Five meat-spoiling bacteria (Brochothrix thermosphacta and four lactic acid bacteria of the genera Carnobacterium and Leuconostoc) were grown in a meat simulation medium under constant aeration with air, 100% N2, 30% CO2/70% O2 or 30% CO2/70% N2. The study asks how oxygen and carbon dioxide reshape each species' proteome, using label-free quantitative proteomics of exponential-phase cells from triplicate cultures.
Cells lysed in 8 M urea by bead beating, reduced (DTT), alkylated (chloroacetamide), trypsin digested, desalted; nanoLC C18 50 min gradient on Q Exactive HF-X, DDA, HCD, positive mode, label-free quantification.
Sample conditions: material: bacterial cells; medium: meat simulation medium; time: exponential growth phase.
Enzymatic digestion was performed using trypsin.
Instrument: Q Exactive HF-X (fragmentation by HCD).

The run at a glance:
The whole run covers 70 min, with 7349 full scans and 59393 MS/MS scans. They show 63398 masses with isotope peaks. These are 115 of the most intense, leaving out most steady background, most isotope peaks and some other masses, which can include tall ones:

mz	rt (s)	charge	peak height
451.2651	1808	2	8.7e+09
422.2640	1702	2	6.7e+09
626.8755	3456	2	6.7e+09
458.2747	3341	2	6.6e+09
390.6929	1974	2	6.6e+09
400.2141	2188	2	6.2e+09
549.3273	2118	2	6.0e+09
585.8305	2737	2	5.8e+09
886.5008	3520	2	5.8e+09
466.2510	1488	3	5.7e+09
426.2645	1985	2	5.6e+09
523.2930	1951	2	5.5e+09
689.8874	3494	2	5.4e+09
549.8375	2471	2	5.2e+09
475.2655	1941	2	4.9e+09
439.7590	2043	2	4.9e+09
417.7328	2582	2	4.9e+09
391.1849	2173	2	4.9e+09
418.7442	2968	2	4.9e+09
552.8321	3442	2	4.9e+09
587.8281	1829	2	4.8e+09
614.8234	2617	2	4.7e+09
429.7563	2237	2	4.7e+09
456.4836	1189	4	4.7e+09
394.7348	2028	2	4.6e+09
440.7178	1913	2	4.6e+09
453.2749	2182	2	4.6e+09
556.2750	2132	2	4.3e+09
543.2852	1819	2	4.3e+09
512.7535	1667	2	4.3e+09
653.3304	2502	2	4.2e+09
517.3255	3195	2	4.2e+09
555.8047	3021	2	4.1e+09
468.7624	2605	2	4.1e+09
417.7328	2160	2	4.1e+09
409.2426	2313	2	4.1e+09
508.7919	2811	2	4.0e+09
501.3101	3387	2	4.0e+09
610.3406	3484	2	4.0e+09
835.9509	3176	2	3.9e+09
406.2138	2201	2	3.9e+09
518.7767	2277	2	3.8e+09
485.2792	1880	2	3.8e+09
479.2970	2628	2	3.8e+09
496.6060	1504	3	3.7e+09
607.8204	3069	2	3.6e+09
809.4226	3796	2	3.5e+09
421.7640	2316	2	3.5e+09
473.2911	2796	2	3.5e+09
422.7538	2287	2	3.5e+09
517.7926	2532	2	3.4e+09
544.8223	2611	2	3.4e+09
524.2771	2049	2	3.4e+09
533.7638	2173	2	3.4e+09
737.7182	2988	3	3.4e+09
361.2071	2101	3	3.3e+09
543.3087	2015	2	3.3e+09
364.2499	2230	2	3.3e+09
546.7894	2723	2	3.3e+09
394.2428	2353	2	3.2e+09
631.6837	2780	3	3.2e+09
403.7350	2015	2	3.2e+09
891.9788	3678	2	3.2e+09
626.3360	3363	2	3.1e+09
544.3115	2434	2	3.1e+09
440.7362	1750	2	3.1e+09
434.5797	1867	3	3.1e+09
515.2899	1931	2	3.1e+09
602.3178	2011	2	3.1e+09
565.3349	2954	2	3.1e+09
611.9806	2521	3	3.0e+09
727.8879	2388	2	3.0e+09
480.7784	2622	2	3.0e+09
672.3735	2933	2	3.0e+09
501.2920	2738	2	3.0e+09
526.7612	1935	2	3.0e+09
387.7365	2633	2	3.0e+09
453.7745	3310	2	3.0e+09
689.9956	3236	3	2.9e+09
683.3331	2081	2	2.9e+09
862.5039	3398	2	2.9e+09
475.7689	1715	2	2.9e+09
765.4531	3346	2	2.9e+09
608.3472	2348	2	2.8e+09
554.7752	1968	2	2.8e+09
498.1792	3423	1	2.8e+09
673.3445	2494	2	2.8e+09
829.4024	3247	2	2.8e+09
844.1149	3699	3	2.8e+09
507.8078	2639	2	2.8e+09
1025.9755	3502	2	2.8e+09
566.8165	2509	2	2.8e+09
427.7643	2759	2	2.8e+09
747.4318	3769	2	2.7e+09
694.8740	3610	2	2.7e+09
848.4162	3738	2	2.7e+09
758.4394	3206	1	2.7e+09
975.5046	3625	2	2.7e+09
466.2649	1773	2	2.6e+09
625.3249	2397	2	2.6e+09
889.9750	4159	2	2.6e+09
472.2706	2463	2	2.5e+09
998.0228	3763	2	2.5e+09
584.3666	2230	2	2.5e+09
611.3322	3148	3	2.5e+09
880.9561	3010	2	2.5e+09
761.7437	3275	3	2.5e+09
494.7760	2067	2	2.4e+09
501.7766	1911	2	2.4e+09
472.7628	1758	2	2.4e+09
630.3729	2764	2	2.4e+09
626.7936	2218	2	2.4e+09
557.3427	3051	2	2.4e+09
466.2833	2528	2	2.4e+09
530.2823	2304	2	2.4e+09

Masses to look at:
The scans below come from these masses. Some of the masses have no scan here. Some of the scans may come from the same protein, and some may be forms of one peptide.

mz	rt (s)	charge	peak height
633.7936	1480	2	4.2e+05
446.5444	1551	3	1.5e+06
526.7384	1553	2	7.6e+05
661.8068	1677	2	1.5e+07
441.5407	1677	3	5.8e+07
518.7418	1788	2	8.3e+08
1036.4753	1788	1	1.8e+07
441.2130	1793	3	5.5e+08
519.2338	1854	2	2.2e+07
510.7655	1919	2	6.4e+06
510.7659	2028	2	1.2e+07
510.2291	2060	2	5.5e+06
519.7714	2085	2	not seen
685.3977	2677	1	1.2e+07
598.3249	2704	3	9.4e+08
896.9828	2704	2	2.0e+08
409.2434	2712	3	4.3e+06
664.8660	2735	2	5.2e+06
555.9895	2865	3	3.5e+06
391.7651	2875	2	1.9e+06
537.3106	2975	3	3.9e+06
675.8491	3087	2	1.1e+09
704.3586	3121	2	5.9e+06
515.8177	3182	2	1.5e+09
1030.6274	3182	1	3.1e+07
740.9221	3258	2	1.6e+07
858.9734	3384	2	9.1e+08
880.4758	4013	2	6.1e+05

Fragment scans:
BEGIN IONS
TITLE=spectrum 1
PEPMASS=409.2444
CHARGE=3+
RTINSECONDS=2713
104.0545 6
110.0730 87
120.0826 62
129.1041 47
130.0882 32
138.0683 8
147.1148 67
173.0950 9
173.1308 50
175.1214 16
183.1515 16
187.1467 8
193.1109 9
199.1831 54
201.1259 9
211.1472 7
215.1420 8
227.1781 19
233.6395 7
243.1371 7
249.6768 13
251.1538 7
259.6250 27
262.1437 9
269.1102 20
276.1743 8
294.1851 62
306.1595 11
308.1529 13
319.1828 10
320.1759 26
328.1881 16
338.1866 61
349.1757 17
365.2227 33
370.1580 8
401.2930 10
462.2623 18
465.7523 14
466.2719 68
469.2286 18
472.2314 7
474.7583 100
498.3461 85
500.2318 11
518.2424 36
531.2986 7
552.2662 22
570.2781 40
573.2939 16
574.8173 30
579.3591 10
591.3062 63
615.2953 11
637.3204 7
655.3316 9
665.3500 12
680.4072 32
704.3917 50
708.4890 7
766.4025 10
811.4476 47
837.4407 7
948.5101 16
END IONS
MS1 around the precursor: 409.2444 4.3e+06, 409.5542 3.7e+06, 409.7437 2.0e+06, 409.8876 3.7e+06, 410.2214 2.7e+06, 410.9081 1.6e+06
Fragment assignments: y1 = 175.1214, y3 = 401.2930, y4 = 498.3461, y4++ = 249.6768, y6 = 708.4890, b3 = 306.1595, b5 = 518.2424, b5++ = 259.6250, b6 = 615.2953, b6++ = 308.1529, b5-H2O = 500.2318, imm. H = 110.0730
Candidate sequences:
* PAHPDPLPILR (99%)

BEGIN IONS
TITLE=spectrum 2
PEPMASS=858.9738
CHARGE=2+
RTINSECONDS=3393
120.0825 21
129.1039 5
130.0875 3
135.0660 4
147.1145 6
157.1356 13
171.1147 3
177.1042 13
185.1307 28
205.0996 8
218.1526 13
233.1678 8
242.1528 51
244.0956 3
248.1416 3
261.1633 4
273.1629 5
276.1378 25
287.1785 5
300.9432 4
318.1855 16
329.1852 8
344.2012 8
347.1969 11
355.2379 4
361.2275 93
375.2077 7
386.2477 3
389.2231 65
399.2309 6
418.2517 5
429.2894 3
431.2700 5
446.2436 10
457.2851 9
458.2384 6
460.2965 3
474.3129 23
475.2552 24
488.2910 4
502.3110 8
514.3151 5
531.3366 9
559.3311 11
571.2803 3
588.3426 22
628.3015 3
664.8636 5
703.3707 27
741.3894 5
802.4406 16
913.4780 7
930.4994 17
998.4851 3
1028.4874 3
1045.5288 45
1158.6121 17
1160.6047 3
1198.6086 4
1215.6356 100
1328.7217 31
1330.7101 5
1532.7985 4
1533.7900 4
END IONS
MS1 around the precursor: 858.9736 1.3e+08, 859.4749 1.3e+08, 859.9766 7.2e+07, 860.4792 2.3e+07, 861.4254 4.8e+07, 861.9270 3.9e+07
Fragment assignments: y1 = 147.1145, y2 = 218.1526, y3 = 347.1969, y4 = 475.2552, y5 = 588.3426, y6 = 703.3707, y7 = 802.4406, y8 = 930.4994, y9 = 1045.5288, y10 = 1158.6121, y11 = 1215.6356, y12 = 1328.7217, y12++ = 664.8636, b2 = 185.1307, b3 = 242.1528, b4 = 389.2231, b5 = 502.3110, b6 = 559.3311, y1-H2O = 129.1039, y1-NH3 = 130.0875, y3-H2O = 329.1852, y8-NH3 = 913.4780, y11-NH3 = 1198.6086, a2 = 157.1356, a4 = 361.2275, a5 = 474.3129, a6 = 531.3366, int. IG = 171.1147, int. GF-CO = 177.1042, int. GF = 205.0996, int. FI-CO = 233.1678, int. DQ = 244.0956, int. FI = 261.1633, int. AGF = 276.1378, int. GFI = 318.1855, int. GFIG = 375.2077, int. IGLD = 399.2309, int. FIGL = 431.2700, imm. F = 120.0825
Candidate sequences:
* LAGFIGLDQVDIQEAK (99%)

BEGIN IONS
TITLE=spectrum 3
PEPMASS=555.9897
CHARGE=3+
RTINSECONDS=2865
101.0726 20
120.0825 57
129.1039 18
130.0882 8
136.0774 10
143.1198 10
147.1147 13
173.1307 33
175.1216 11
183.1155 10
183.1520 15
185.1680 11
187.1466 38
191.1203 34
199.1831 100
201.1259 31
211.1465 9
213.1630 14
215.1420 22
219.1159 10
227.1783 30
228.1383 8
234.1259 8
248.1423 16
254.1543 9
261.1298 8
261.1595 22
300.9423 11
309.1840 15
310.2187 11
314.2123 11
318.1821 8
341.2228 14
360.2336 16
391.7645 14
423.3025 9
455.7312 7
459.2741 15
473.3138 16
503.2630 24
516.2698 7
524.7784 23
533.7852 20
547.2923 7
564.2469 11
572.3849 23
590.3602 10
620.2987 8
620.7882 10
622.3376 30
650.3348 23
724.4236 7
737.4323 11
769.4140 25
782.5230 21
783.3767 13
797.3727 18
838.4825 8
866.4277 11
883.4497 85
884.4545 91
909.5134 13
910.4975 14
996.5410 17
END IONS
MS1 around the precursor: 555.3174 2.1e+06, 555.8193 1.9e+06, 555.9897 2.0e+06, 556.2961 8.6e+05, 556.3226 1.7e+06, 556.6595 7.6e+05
Fragment assignments: y1 = 147.1147, y2 = 261.1595, y3 = 360.2336, y4 = 473.3138, y5 = 572.3849, y7 = 782.5230, y7++ = 391.7645, y12++ = 724.4236, b2 = 219.1159, y1-H2O = 129.1039, y1-NH3 = 130.0882, b7-H2O = 866.4277, a2 = 191.1203, int. PIV = 310.2187, int. PIVI = 423.3025, imm. Q = 101.0726, imm. F = 120.0825
Candidate sequences:
* AFEQH(+57.02)LTPIVIVNK (60%)
* AFE(+57.02)QHLTPIVIVNK (10%)
* something unlisted (30%)

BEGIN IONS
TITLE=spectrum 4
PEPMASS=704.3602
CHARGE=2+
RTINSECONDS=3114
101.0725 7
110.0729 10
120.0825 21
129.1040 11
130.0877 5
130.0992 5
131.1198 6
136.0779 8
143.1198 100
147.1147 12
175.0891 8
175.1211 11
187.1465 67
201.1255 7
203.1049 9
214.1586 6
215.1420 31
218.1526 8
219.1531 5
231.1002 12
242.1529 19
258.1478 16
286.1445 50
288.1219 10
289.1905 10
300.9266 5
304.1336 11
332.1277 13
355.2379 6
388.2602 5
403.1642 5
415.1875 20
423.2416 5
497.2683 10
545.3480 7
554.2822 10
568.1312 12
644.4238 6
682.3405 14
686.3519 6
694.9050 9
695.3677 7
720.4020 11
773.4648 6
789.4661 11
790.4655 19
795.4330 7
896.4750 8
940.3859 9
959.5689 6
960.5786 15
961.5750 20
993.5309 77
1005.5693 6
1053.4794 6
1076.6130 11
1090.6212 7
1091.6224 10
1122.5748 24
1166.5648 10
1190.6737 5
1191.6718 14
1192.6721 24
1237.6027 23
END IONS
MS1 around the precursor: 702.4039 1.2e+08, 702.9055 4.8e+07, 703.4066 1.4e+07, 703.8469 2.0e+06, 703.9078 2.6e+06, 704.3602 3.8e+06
Fragment assignments: y1 = 175.1211, y3 = 423.2416, y4 = 554.2822, y5 = 682.3405, y6 = 795.4330, y7 = 896.4750, y8 = 993.5309, y8++ = 497.2683, y9 = 1122.5748, y10 = 1237.6027, b2 = 286.1445, b3 = 415.1875, a1 = 143.1198, a2 = 258.1478, int. TL-CO = 187.1465, int. LQ-CO = 214.1586, int. TL = 215.1420, int. LQ = 242.1529, imm. Q = 101.0725, imm. F = 120.0825
Candidate sequences:
* (+57.02)-IDEPTLQMTFR (80%)
* something unlisted (20%)

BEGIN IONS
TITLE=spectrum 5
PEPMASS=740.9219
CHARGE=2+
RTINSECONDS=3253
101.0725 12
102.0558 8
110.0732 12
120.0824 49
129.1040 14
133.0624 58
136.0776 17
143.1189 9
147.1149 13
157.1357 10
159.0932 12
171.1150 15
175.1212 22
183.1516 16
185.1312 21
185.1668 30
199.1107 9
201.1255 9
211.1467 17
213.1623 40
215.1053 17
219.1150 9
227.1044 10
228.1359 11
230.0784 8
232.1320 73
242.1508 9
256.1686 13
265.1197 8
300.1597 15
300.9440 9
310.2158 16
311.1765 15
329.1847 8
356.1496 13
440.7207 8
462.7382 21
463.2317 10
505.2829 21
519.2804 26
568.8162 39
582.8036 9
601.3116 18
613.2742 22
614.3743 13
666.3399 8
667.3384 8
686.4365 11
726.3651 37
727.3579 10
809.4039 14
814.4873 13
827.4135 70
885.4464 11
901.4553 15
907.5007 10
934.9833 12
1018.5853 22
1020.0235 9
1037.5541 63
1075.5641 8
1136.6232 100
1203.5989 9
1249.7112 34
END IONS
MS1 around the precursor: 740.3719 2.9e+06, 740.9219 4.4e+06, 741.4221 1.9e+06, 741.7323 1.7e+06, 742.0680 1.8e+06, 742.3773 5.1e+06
Fragment assignments: y1 = 133.0624, y2 = 232.1320, b2 = 219.1150, b5 = 613.2742, b6 = 726.3651, b7 = 827.4135, b8++ = 462.7382, b9 = 1037.5541, b9++ = 519.2804, b10 = 1136.6232, b10++ = 568.8162, b11 = 1249.7112, y2-NH3 = 215.1053, b7-H2O = 809.4039, int. TP-CO = 171.1150, int. PI-CO = 183.1516, int. IV-CO = 185.1668, int. TP = 199.1107, int. PI = 211.1467, int. IV = 213.1623, int. PIV = 310.2158, imm. Q = 101.0725, imm. E = 102.0558, imm. H = 110.0732, imm. F = 120.0824
Candidate sequences:
* AFEQHLTPIVIVN (99%)

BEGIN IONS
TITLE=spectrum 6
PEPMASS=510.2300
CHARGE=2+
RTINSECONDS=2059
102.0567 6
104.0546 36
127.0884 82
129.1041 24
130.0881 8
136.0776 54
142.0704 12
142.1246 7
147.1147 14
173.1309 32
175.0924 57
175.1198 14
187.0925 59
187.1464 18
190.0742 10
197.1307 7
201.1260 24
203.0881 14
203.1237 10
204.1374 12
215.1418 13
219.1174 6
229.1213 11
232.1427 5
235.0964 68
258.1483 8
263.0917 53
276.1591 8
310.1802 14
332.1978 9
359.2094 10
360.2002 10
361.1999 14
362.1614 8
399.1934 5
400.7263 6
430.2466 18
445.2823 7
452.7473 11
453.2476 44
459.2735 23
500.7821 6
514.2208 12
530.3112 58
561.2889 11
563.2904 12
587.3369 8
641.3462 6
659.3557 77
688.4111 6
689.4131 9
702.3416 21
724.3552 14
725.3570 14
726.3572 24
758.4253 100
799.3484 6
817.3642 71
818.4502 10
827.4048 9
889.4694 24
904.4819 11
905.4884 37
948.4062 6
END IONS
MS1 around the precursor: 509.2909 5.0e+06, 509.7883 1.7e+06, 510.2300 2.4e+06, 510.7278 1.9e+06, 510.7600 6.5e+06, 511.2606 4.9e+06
Fragment assignments: y1 = 147.1147, y2 = 276.1591, y6 = 702.3416, y7 = 817.3642, y8 = 948.4062, b2 = 203.0881, y1-H2O = 129.1041, y1-NH3 = 130.0881, y2-H2O = 258.1483, y7-H2O = 799.3484, a2 = 175.0924, imm. E = 102.0567, imm. M = 104.0546
Candidate sequences:
* AMDTN(-17.03)DIEK (70%)
* something unlisted (30%)

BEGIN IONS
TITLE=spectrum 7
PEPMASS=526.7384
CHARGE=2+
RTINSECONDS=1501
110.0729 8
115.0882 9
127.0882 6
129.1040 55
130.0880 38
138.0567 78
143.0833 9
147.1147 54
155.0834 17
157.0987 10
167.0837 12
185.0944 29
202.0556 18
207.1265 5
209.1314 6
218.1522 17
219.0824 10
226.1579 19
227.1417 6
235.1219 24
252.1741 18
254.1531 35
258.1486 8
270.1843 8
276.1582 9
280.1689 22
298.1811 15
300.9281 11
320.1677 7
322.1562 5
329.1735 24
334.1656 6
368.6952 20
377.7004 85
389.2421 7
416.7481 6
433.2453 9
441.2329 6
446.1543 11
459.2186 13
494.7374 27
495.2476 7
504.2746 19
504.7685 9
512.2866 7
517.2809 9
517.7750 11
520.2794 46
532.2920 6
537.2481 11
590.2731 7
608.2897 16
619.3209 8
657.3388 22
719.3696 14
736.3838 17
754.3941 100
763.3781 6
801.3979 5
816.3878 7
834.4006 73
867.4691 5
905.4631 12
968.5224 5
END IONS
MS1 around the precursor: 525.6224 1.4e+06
Fragment assignments: y1 = 147.1147, y2 = 276.1582, y3 = 389.2421, y4 = 504.2746, y6 = 719.3696, y7 = 834.4006, b2 = 219.0824, y1-H2O = 129.1040, y1-NH3 = 130.0880, y2-H2O = 258.1486, y7-H2O = 816.3878, b2-CH4SO = 155.0834, prec-CH4SO++ = 494.7374
Candidate sequences:
* AM(+15.99)DTNDIEK (99%)

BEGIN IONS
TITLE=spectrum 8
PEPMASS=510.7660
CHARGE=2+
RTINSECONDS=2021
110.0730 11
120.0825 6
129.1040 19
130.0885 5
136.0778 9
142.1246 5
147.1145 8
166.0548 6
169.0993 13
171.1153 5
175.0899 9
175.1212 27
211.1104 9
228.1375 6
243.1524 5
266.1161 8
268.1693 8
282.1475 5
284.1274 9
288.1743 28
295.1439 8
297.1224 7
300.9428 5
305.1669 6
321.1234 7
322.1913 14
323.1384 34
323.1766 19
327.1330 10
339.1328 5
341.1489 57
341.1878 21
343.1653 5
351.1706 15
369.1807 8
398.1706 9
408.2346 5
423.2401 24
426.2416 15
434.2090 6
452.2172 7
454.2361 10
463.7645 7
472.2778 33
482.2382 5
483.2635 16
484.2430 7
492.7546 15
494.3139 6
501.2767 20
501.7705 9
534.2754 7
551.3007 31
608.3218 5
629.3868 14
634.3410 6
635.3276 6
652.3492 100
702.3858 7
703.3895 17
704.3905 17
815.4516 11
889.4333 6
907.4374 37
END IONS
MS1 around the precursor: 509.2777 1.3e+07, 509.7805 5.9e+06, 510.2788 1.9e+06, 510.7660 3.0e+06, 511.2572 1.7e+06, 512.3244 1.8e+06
Fragment assignments: y1 = 175.1212, y2 = 322.1913, y3 = 423.2401, y4 = 551.3007, y5 = 652.3492, y8 = 907.4374, b2 = 211.1104, b4 = 369.1807, y2-NH3 = 305.1669, y4-NH3 = 534.2754, y5-H2O = 634.3410, y5-NH3 = 635.3276, y8-H2O = 889.4333, b4-H2O = 351.1706, b5-H2O = 452.2172, a4 = 341.1878, imm. F = 120.0825
Candidate sequences:
* LD(-18.01)GTTQTFR (80%)
* LDGT(-18.01)TQTFR (10%)

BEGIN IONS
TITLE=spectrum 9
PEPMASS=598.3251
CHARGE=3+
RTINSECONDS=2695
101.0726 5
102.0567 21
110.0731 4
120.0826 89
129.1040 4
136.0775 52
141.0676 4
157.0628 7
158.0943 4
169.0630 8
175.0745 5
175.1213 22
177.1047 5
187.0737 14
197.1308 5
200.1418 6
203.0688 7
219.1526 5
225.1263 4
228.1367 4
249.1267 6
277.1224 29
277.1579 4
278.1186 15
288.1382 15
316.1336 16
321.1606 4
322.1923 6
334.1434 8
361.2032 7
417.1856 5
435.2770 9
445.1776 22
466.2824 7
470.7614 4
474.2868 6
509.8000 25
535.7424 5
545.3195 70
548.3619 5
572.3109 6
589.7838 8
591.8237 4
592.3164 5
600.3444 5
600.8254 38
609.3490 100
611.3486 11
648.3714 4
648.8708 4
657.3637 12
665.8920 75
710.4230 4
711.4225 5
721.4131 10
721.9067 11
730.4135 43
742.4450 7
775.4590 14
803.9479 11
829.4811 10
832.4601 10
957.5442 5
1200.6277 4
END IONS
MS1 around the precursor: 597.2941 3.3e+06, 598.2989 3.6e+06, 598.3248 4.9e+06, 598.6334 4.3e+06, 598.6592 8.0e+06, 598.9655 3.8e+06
Fragment assignments: y1 = 175.1213, y6 = 775.4590, y7++ = 466.2824, y8++ = 509.8000, y9++ = 545.3195, y10++ = 609.3490, y11++ = 665.8920, y12++ = 730.4135, y13++ = 803.9479, y14++ = 832.4601, b2 = 187.0737, b3 = 334.1434, y1-NH3 = 158.0943, y2-NH3 = 321.1606, y10-H2O++ = 600.3444, y12-H2O++ = 721.4131, y12-NH3++ = 721.9067, b2-H2O = 169.0630, b3-H2O = 316.1336, b4-H2O = 445.1776, a1 = 102.0567, prec-H2O+++ = 592.3164, int. QV-CO = 200.1418, int. QV = 228.1367, int. FE-CO = 249.1267, int. FE = 277.1224, int. IY = 277.1579, imm. Q = 101.0726, imm. F = 120.0826, imm. Y = 136.0775
Candidate sequences:
* EGFELQASRPQVIYR (99%)
Likely co-fragmented peptide: SDYNLGGEQSGHIIFR/3 at m/z 598.30, with b2 = 203.0688, y2 = 322.1923, y3 = 435.2770, y4 = 548.3619, y6 = 742.4450, y7 = 829.4811, y8 = 957.5442, y11 = 1200.6277

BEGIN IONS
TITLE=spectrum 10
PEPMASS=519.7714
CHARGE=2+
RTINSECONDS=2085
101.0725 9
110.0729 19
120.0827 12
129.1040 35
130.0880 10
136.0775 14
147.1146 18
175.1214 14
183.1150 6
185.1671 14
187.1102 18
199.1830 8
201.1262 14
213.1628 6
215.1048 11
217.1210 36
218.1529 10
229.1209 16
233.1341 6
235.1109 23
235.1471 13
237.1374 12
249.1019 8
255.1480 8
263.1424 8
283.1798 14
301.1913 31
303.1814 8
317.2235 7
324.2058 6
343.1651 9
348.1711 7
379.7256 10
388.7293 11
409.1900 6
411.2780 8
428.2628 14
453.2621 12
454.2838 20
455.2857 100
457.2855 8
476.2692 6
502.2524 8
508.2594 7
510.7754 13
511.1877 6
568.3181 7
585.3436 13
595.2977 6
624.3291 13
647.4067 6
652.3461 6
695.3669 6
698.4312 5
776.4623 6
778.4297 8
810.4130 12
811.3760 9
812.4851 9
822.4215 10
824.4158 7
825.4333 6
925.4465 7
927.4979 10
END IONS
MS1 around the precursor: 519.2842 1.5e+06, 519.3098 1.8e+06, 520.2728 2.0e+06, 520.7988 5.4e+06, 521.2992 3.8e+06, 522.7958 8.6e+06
Fragment assignments: y1 = 175.1214, y5 = 652.3461, y7 = 810.4130, y8 = 925.4465, b2 = 229.1209, a2 = 201.1262, imm. Q = 101.0725, imm. F = 120.0827
Candidate sequences:
* LDGTTQTFR (90%)

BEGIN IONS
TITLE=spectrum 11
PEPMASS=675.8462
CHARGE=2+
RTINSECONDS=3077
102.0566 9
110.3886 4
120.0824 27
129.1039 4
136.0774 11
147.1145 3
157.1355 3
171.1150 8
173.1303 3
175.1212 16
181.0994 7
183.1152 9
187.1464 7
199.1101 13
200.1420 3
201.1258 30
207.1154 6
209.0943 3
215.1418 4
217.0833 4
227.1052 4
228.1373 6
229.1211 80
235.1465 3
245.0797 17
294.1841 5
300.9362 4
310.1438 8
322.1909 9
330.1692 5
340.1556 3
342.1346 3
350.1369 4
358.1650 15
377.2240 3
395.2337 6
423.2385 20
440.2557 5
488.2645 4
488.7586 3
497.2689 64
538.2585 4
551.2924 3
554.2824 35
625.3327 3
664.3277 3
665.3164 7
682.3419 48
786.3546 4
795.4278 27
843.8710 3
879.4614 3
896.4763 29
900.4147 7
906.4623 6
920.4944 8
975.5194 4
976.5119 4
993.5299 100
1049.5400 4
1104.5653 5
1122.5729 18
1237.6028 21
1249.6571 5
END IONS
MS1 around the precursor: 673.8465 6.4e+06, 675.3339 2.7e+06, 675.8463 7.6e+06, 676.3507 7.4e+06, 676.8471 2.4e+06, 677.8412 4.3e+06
Fragment assignments: y1 = 175.1212, y2 = 322.1909, y3 = 423.2385, y4 = 554.2824, y5 = 682.3419, y6 = 795.4278, y7 = 896.4763, y8 = 993.5299, y8++ = 497.2689, y9 = 1122.5729, y10 = 1237.6028, b2 = 229.1211, b3 = 358.1650, y5-H2O = 664.3277, y5-NH3 = 665.3164, y8-H2O = 975.5194, y8-NH3 = 976.5119, y8-H2O++ = 488.2645, y8-NH3++ = 488.7586, y9-H2O = 1104.5653, b3-H2O = 340.1556, b5-H2O = 538.2585, a2 = 201.1258, a3 = 330.1692, int. PT-CO = 171.1150, int. PT-H2O = 181.0994, int. TL-CO = 187.1464, int. PT = 199.1101, int. EP-H2O = 209.0943, int. TL = 215.1418, int. DE-CO = 217.0833, int. EP = 227.1052, int. DE = 245.0797, int. DEP = 342.1346, int. PTLQ = 440.2557, imm. E = 102.0566, imm. F = 120.0824
Candidate sequences:
* IDEPTLQMTFR (99%)

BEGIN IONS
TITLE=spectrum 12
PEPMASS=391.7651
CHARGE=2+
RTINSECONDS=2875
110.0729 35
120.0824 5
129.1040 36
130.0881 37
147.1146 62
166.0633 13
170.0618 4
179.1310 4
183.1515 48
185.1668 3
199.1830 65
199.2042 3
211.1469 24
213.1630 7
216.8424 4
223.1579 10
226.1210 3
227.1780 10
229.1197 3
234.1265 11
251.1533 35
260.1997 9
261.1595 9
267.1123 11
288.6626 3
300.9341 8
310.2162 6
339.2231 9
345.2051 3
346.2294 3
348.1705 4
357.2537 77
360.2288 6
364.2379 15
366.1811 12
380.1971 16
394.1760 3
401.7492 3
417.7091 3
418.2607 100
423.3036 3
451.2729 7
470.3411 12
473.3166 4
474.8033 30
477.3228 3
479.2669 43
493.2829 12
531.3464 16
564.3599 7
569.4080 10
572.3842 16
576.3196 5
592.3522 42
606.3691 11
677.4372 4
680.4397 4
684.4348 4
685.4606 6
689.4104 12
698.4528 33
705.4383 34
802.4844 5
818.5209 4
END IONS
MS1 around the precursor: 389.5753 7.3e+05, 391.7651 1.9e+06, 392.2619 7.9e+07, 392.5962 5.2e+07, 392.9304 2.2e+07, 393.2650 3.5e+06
Fragment assignments: y1 = 147.1146, y2 = 261.1595, y3 = 360.2288, y4 = 473.3166, y5 = 572.3842, b2 = 211.1469, b3 = 310.2162, b4 = 423.3036, y1-H2O = 129.1040, y1-NH3 = 130.0881, a2 = 183.1515
Candidate sequences:
* PIVIVNK (99%)

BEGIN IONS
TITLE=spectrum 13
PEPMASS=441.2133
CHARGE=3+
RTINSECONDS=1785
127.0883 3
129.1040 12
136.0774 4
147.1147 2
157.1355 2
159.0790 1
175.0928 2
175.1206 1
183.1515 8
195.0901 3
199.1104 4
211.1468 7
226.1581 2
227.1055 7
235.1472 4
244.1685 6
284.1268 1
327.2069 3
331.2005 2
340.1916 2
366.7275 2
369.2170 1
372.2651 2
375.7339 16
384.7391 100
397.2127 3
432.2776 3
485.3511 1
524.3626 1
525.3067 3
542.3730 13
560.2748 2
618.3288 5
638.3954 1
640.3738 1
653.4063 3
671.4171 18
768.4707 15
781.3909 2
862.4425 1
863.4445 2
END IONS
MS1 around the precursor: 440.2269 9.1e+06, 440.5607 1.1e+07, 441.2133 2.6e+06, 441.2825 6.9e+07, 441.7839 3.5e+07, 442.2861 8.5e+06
Fragment assignments: y1 = 175.1206, y9++ = 560.2748, a2 = 175.0928
Candidate sequences:
* AMDTNDIEKER (60%)
* something unlisted (40%)

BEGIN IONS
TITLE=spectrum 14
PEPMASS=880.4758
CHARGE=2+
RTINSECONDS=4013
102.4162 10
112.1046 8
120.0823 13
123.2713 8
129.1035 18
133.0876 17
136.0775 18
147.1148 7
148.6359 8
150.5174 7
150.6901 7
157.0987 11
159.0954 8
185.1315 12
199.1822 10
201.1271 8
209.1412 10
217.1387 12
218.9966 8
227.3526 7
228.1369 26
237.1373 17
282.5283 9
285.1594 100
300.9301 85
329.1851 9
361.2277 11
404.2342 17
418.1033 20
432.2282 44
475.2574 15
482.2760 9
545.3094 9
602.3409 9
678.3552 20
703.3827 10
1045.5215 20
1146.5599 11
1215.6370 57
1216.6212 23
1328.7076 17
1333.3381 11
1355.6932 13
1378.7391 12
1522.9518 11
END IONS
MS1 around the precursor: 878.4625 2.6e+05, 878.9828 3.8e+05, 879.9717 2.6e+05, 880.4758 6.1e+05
Relative to scan 2, this peptide measures about 43.00 Da heavier. Shared peaks include that scan's y1, y4, y9, y11 and y12. Moved by the same mass: that scan's b2 to 228.1369, b3 to 285.1594, b4 to 432.2282, b5 to 545.3094, b6 to 602.3409.
Fragment assignments: y1 = 147.1148, y4 = 475.2574, y9 = 1045.5215, y11 = 1215.6370, y12 = 1328.7076, b1 = 157.0987, b2 = 228.1369, b3 = 285.1594, b4 = 432.2282, b5 = 545.3094, b6 = 602.3409, y2-NH3 = 201.1271, y3-H2O = 329.1851, a1 = 129.1035, a4 = 404.2342, imm. F = 120.0823
Candidate sequences:
* (+43.01)-LAGFIGLDQVDIQEAK (90%)

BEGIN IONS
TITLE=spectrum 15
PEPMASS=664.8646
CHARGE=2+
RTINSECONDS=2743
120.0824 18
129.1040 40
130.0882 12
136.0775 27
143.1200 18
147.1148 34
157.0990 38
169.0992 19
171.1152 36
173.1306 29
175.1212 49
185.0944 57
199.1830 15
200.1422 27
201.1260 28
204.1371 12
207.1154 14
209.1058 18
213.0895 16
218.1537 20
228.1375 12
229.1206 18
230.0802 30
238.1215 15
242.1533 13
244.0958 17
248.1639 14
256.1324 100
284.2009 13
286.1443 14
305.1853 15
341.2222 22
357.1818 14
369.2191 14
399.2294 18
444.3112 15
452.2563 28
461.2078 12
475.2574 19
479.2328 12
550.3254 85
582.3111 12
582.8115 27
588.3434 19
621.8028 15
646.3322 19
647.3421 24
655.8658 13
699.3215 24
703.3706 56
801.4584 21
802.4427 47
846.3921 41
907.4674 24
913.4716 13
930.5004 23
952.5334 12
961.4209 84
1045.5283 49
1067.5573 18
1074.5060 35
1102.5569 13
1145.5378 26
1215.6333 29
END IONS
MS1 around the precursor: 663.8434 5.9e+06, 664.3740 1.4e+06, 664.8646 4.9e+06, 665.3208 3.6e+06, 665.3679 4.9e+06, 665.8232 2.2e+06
Against scan 2, the neutral mass is about 388.22 Da lighter. Shared peaks include scan 2's y2, y4, y5, y6, y7, y8, y9 and y11. Moved by the same mass: that scan's b6 to 171.1152 (b2 here).
Fragment assignments: y1 = 147.1148, y2 = 218.1537, y4 = 475.2574, y5 = 588.3434, y6 = 703.3706, y7 = 802.4427, y8 = 930.5004, y9 = 1045.5283, y11 = 1215.6333, b2 = 171.1152, b3 = 284.2009, b4 = 399.2294, y1-H2O = 129.1040, y1-NH3 = 130.0882, y2-H2O = 200.1422, y2-NH3 = 201.1260, y8-NH3 = 913.4716, a2 = 143.1200, prec-H2O++ = 655.8658, int. GLD = 286.1443, int. LDQ = 357.1818
Candidate sequences:
* IGLDQVDIQEAK (99%)

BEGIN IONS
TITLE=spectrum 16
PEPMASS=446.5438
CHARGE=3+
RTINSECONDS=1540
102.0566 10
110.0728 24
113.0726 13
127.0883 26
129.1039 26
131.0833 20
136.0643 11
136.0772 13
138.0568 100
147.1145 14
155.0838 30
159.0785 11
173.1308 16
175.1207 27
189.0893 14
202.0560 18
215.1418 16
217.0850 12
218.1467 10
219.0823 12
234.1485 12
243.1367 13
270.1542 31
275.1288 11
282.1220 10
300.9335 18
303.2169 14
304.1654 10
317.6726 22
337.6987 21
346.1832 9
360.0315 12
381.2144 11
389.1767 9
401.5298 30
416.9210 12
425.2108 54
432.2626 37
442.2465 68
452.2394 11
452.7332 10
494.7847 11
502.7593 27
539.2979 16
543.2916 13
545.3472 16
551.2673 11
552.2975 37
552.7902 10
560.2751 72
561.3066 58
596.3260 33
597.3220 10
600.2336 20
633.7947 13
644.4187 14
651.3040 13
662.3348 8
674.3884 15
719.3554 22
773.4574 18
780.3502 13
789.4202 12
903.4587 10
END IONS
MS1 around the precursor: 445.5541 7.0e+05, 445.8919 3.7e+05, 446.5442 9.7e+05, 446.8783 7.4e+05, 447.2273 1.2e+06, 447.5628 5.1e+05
Compared with scan 7, the neutral mass is about 285.15 Da heavier. Recurring here: scan 7's b2. Shifted by that mass: scan 7's y1 to 432.2626 (y3 here), y2 to 561.3066 (y4 here), y3 to 674.3884 (y5 here), y4 to 789.4202 (y6 here).
Fragment assignments: y1 = 175.1207, y2 = 304.1654, y3 = 432.2626, y4 = 561.3066, y5 = 674.3884, y5++ = 337.6987, y6 = 789.4202, y7 = 903.4587, y7++ = 452.2394, y8++ = 502.7593, y9++ = 560.2751, y10++ = 633.7947, b2 = 219.0823, y4-H2O = 543.2916, y9-H2O++ = 551.2673, b2-CH4SO = 155.0838, b6-CH4SO = 600.2336, prec-CH4SO+++ = 425.2108, imm. E = 102.0566
Candidate sequences:
* AM(+15.99)DTNDIEKER (99%)

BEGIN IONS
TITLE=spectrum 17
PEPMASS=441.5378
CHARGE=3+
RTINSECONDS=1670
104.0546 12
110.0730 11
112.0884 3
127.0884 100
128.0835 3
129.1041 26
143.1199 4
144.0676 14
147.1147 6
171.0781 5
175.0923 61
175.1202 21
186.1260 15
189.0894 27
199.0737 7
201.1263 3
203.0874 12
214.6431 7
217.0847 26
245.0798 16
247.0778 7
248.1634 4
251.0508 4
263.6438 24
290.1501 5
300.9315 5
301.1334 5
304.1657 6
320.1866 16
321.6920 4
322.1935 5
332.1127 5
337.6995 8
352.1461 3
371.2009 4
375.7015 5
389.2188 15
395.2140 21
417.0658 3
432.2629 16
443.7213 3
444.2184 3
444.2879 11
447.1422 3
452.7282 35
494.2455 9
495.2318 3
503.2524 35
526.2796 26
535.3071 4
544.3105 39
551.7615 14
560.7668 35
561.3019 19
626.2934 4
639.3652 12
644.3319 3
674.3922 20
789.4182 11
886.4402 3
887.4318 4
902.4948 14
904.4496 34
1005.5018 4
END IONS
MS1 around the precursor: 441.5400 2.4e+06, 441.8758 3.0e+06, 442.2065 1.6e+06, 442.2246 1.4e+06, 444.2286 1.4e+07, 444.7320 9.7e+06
Relative to scan 16, the neutral mass is about 15.02 Da lighter. Recurring here: that scan's y1, y2, y3, y4, y5, y5++ and y6. Shifted by that mass, divided by the ion's charge: scan 16's y10++ to 626.2934.
Fragment assignments: y1 = 175.1202, y2 = 304.1657, y3 = 432.2629, y4 = 561.3019, y5 = 674.3922, y5++ = 337.6995, y6 = 789.4182, y6++ = 395.2140, y7 = 904.4496, y7++ = 452.7282, y8 = 1005.5018, y8++ = 503.2524, y9++ = 560.7668, y10++ = 626.2934, b2 = 203.0874, y7-H2O = 886.4402, y7-H2O++ = 443.7213, y7-NH3++ = 444.2184, y8-H2O++ = 494.2455, y9-H2O++ = 551.7615, a2 = 175.0923, int. DT-CO = 189.0894, int. DT-H2O = 199.0737, int. DT = 217.0847, int. MD = 247.0778, int. DTN(+0.98) = 332.1127, int. DTN(+0.98)D = 447.1422, imm. M = 104.0546, imm. R-NH3 = 112.0884
Candidate sequences:
* AMDTN(+0.98)DIEKER (99%)

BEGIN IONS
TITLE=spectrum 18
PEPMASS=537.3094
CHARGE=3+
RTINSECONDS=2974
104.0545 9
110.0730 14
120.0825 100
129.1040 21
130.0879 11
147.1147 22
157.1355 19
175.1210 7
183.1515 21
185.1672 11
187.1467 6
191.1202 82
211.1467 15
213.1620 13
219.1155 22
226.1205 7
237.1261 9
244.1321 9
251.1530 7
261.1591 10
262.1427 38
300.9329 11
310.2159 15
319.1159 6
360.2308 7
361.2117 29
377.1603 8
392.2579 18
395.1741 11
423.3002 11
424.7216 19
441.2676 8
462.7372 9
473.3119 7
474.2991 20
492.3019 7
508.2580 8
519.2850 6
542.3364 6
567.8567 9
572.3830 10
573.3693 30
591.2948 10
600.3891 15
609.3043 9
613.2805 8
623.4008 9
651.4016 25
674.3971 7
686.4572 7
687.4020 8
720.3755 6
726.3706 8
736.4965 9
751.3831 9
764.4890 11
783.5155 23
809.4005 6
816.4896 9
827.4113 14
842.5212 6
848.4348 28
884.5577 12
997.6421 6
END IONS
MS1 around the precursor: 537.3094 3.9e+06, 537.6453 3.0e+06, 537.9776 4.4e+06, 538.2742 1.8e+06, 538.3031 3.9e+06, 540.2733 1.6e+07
Relative to scan 5, the neutral mass is about 129.08 Da heavier. The peaks in common include scan 5's b2, b5, b6, b7, b8++ and b9++. Shifted by that mass: that scan's y1 to 262.1427 (y2 here), y2 to 361.2117 (y3 here).
Fragment assignments: y1 = 147.1147, y2 = 262.1427, y3 = 361.2117, y4 = 474.2991, y5 = 573.3693, y6 = 686.4572, y7 = 783.5155, y7++ = 392.2579, y8 = 884.5577, y9 = 997.6421, y10++ = 567.8567, b2 = 219.1155, b5 = 613.2805, b6 = 726.3706, b7 = 827.4113, b8++ = 462.7372, b9++ = 519.2850, y1-H2O = 129.1040, y1-NH3 = 130.0879, y2-H2O = 244.1321, y12-H2O++ = 687.4020, b7-H2O = 809.4005, a2 = 191.1202, int. PI-CO = 183.1515, int. IV-CO = 185.1672, int. PI = 211.1467, int. IV = 213.1620, int. HL = 251.1530, int. PIV = 310.2159, int. EQH-H2O = 377.1603, int. EQH = 395.1741, int. PIVI = 423.3002, int. EQHL = 508.2580, imm. H = 110.0730, imm. F = 120.0825
Candidate sequences:
* AFEQHLTPIVIVN(+0.98)K (95%)

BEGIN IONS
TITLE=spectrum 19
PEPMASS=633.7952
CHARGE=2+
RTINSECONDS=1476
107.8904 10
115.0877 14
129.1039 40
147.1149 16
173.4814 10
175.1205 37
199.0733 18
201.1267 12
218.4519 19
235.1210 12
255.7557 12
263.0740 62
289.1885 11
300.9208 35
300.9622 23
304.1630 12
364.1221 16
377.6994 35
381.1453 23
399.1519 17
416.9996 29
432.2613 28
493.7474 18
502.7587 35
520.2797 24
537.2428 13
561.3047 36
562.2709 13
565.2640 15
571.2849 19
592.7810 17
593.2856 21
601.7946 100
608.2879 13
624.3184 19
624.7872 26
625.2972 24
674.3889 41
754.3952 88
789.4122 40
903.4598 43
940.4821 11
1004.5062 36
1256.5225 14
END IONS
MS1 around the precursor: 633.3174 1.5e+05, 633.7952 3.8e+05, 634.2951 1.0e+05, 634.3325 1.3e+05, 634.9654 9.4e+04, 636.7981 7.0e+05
Relative to scan 16, this peptide measures about 71.03 Da lighter. Recurring here: that scan's y1, y2, y3, y4, y5, y6, y7 and y8++.
Fragment assignments: y1 = 175.1205, y2 = 304.1630, y3 = 432.2613, y4 = 561.3047, y5 = 674.3889, y6 = 789.4122, y7 = 903.4598, y8 = 1004.5062, y8++ = 502.7587, b2 = 263.0740, b3 = 364.1221, y8-H2O++ = 493.7474, b2-CH4SO = 199.0733, prec-CH4SO++ = 601.7946, prec-H2O++ = 624.7872
Candidate sequences:
* M(+15.99)DTNDIEKER (99%)

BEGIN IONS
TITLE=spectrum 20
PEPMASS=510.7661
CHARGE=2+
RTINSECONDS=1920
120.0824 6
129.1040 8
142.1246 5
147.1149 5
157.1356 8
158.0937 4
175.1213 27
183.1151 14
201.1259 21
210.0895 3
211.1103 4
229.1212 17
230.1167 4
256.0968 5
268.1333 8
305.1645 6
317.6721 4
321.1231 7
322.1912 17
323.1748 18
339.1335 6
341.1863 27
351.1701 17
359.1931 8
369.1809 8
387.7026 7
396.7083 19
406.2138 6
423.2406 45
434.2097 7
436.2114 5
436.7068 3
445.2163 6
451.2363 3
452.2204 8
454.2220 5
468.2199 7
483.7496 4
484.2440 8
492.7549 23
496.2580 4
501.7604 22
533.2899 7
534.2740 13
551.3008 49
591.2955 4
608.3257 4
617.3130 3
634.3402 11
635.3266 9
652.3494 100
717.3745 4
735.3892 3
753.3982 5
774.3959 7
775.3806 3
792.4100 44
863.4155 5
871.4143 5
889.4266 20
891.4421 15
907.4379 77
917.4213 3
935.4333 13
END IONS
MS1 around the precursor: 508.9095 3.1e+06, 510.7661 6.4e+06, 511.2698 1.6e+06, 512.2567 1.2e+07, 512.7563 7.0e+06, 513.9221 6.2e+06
Against scan 10, the neutral mass is about 18.01 Da lighter. Shared peaks include scan 10's b2, y1 and y5. Shifted by that mass: that scan's y7 to 792.4100, y8 to 907.4379.
Fragment assignments: y1 = 175.1213, y2 = 322.1912, y3 = 423.2406, y4 = 551.3008, y5 = 652.3494, y6 = 735.3892, y7 = 792.4100, y7++ = 396.7083, y8 = 907.4379, y8++ = 454.2220, b2 = 229.1212, b4 = 369.1809, y1-NH3 = 158.0937, y2-NH3 = 305.1645, y3-NH3 = 406.2138, y4-H2O = 533.2899, y4-NH3 = 534.2740, y5-H2O = 634.3402, y5-NH3 = 635.3266, y5-H2O++ = 317.6721, y6-H2O = 717.3745, y6-H2O++ = 359.1931, y7-H2O = 774.3959, y7-NH3 = 775.3806, y7-H2O++ = 387.7026, y8-H2O = 889.4266, y8-H2O++ = 445.2163, b2-H2O = 211.1103, b3-H2O = 268.1333, b4-H2O = 351.1701, b5-H2O = 452.2204, a2 = 201.1259, a4 = 341.1863, prec-H2O++ = 501.7604, int. TQ = 230.1167, int. DGT(-18.01) = 256.0968, imm. F = 120.0824
Candidate sequences:
* LDGT(-18.01)TQTFR (70%)
* something unlisted (30%)

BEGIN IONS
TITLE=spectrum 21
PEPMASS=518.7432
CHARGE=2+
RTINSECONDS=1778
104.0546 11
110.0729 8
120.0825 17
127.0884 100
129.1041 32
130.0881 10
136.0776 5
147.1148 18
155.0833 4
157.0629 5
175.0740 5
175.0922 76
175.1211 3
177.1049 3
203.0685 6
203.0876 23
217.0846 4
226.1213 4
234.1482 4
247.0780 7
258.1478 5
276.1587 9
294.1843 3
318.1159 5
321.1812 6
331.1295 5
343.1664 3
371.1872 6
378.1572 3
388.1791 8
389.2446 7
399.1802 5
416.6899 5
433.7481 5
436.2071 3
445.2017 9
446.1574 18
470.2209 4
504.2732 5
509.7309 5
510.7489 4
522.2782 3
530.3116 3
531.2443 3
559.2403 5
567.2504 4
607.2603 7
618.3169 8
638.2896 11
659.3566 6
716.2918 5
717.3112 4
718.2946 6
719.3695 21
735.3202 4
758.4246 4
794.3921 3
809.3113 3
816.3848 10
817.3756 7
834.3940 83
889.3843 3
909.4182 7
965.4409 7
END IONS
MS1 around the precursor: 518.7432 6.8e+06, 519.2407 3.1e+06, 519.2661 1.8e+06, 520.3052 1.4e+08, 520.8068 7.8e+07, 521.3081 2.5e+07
Against scan 7, this peptide measures about 15.99 Da lighter. Shared peaks include that scan's y1, y2, y3, y4, y6 and y7. Moved by the same mass: that scan's b2 to 203.0876.
Fragment assignments: y1 = 147.1148, y2 = 276.1587, y3 = 389.2446, y4 = 504.2732, y5 = 618.3169, y6 = 719.3695, y7 = 834.3940, y8 = 965.4409, b2 = 203.0876, b3 = 318.1159, y1-H2O = 129.1041, y1-NH3 = 130.0881, y2-H2O = 258.1478, y7-H2O = 816.3848, y7-NH3 = 817.3756, a2 = 175.0922, prec-H2O++ = 509.7309, int. DT = 217.0846, int. MD = 247.0780, int. DTN = 331.1295, int. NDI = 343.1664, int. DTND = 446.1574, imm. M = 104.0546
Candidate sequences:
* AMDTNDIEK (99%)

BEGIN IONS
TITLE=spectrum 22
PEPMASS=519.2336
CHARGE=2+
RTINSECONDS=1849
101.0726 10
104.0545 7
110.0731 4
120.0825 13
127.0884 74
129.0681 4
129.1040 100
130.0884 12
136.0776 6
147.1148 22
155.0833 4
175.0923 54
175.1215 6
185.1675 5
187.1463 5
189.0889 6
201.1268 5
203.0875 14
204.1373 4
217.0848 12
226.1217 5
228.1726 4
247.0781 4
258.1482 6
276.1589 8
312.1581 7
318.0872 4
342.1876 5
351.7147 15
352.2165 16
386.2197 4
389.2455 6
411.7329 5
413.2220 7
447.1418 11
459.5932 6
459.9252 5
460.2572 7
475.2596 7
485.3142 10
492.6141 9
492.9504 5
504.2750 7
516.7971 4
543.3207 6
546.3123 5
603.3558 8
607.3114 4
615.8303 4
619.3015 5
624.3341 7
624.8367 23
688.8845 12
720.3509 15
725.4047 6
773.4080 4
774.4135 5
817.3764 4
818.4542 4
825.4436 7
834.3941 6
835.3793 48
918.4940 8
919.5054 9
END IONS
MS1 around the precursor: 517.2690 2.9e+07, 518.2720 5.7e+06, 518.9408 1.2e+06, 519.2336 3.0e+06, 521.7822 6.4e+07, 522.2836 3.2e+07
Against scan 21, the neutral mass is about 0.98 Da heavier. The peaks in common include that scan's b2, y1, y2, y3 and y4. Moved by the same mass: scan 21's y5 to 619.3015, y6 to 720.3509, y7 to 835.3793.
Fragment assignments: y1 = 147.1148, y2 = 276.1589, y3 = 389.2455, y4 = 504.2750, y5 = 619.3015, y6 = 720.3509, y7 = 835.3793, b2 = 203.0875, y1-H2O = 129.1040, y1-NH3 = 130.0884, y2-H2O = 258.1482, y7-H2O = 817.3764, a2 = 175.0923, int. DTN(+0.98)D = 447.1418, imm. M = 104.0545
Candidate sequences:
* AMDTN(+0.98)DIEK (99%)

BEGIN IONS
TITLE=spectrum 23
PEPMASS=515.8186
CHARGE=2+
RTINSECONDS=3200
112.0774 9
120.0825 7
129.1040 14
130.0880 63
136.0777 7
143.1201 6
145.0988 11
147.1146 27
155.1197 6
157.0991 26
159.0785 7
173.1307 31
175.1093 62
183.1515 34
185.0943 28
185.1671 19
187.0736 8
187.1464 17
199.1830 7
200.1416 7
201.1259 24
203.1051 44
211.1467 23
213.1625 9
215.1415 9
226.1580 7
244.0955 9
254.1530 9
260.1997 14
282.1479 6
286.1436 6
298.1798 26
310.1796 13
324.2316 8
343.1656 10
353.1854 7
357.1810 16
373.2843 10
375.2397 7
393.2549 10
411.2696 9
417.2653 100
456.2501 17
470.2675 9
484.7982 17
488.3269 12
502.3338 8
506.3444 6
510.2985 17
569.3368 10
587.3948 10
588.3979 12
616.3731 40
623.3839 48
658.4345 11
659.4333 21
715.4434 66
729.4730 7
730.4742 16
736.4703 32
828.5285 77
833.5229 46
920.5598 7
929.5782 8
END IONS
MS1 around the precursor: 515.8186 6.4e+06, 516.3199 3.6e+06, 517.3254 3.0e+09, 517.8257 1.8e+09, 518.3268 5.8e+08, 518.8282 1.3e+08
Fragment assignments: y1 = 147.1146, y2 = 260.1997, y3 = 373.2843, y4 = 502.3338, y5 = 616.3731, y6 = 715.4434, y7 = 828.5285, y8 = 929.5782, b2 = 203.1051, y1-H2O = 129.1040, y1-NH3 = 130.0880, b2-H2O = 185.0943, b3-H2O = 298.1798, a2 = 175.1093, int. VNE = 343.1656, int. NEL = 357.1810, int. LVNE = 456.2501, int. NELL = 470.2675
Candidate sequences:
* TTLVNELLK (99%)

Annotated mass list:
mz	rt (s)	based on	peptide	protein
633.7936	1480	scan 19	M(+15.99)DTNDIEKER	typA
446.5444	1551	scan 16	AM(+15.99)DTNDIEKER	typA
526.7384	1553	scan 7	AM(+15.99)DTNDIEK	typA
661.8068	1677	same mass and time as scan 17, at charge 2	AMDTN(+0.98)DIEKER	typA
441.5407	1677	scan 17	AMDTN(+0.98)DIEKER	typA
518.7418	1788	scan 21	AMDTNDIEK	typA
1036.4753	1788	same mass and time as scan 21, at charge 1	AMDTNDIEK	typA
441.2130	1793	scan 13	AMDTNDIEKER (uncertain)	typA, if the peptide is right
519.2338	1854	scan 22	AMDTN(+0.98)DIEK	typA
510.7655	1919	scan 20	LDGT(-18.01)TQTFR (uncertain)	typA, if the peptide is right
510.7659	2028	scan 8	LD(-18.01)GTTQTFR (site uncertain)	typA
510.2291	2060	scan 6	AMDTN(-17.03)DIEK (uncertain)	typA, if the peptide is right
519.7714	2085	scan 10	LDGTTQTFR	typA
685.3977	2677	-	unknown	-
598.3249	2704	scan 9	EGFELQASRPQVIYR	typA
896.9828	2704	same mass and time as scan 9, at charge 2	EGFELQASRPQVIYR	typA
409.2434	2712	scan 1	PAHPDPLPILR	typA
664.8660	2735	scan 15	IGLDQVDIQEAK	typA
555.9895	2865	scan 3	AFEQH(+57.02)LTPIVIVNK (uncertain)	typA, if the peptide is right
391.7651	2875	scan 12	PIVIVNK	typA
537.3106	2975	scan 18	AFEQHLTPIVIVN(+0.98)K	typA
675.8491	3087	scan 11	IDEPTLQMTFR	typA
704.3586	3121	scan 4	(+57.02)-IDEPTLQMTFR (uncertain)	typA, if the peptide is right
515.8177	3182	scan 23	TTLVNELLK	typA
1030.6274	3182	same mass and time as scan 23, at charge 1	TTLVNELLK	typA
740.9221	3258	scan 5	AFEQHLTPIVIVN	typA
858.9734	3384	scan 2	LAGFIGLDQVDIQEAK	typA
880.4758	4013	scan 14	(+43.01)-LAGFIGLDQVDIQEAK	typA

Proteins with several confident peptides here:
- Scans 1, 2, 5, 7, 8, 9, 10, 11, 12, 14, 15, 16, 17, 18, 19, 21, 22 and 23: 13 peptides of Large ribosomal subunit assembly factor BipA (typA, A0A9Q3SWS9). These scans cover residues 21-29, 44-54, 118-131, 246-254, 258-273, 295-316 and 380-394 of its 613 residues. Scans 3, 4, 6, 13 and 20 may belong here too.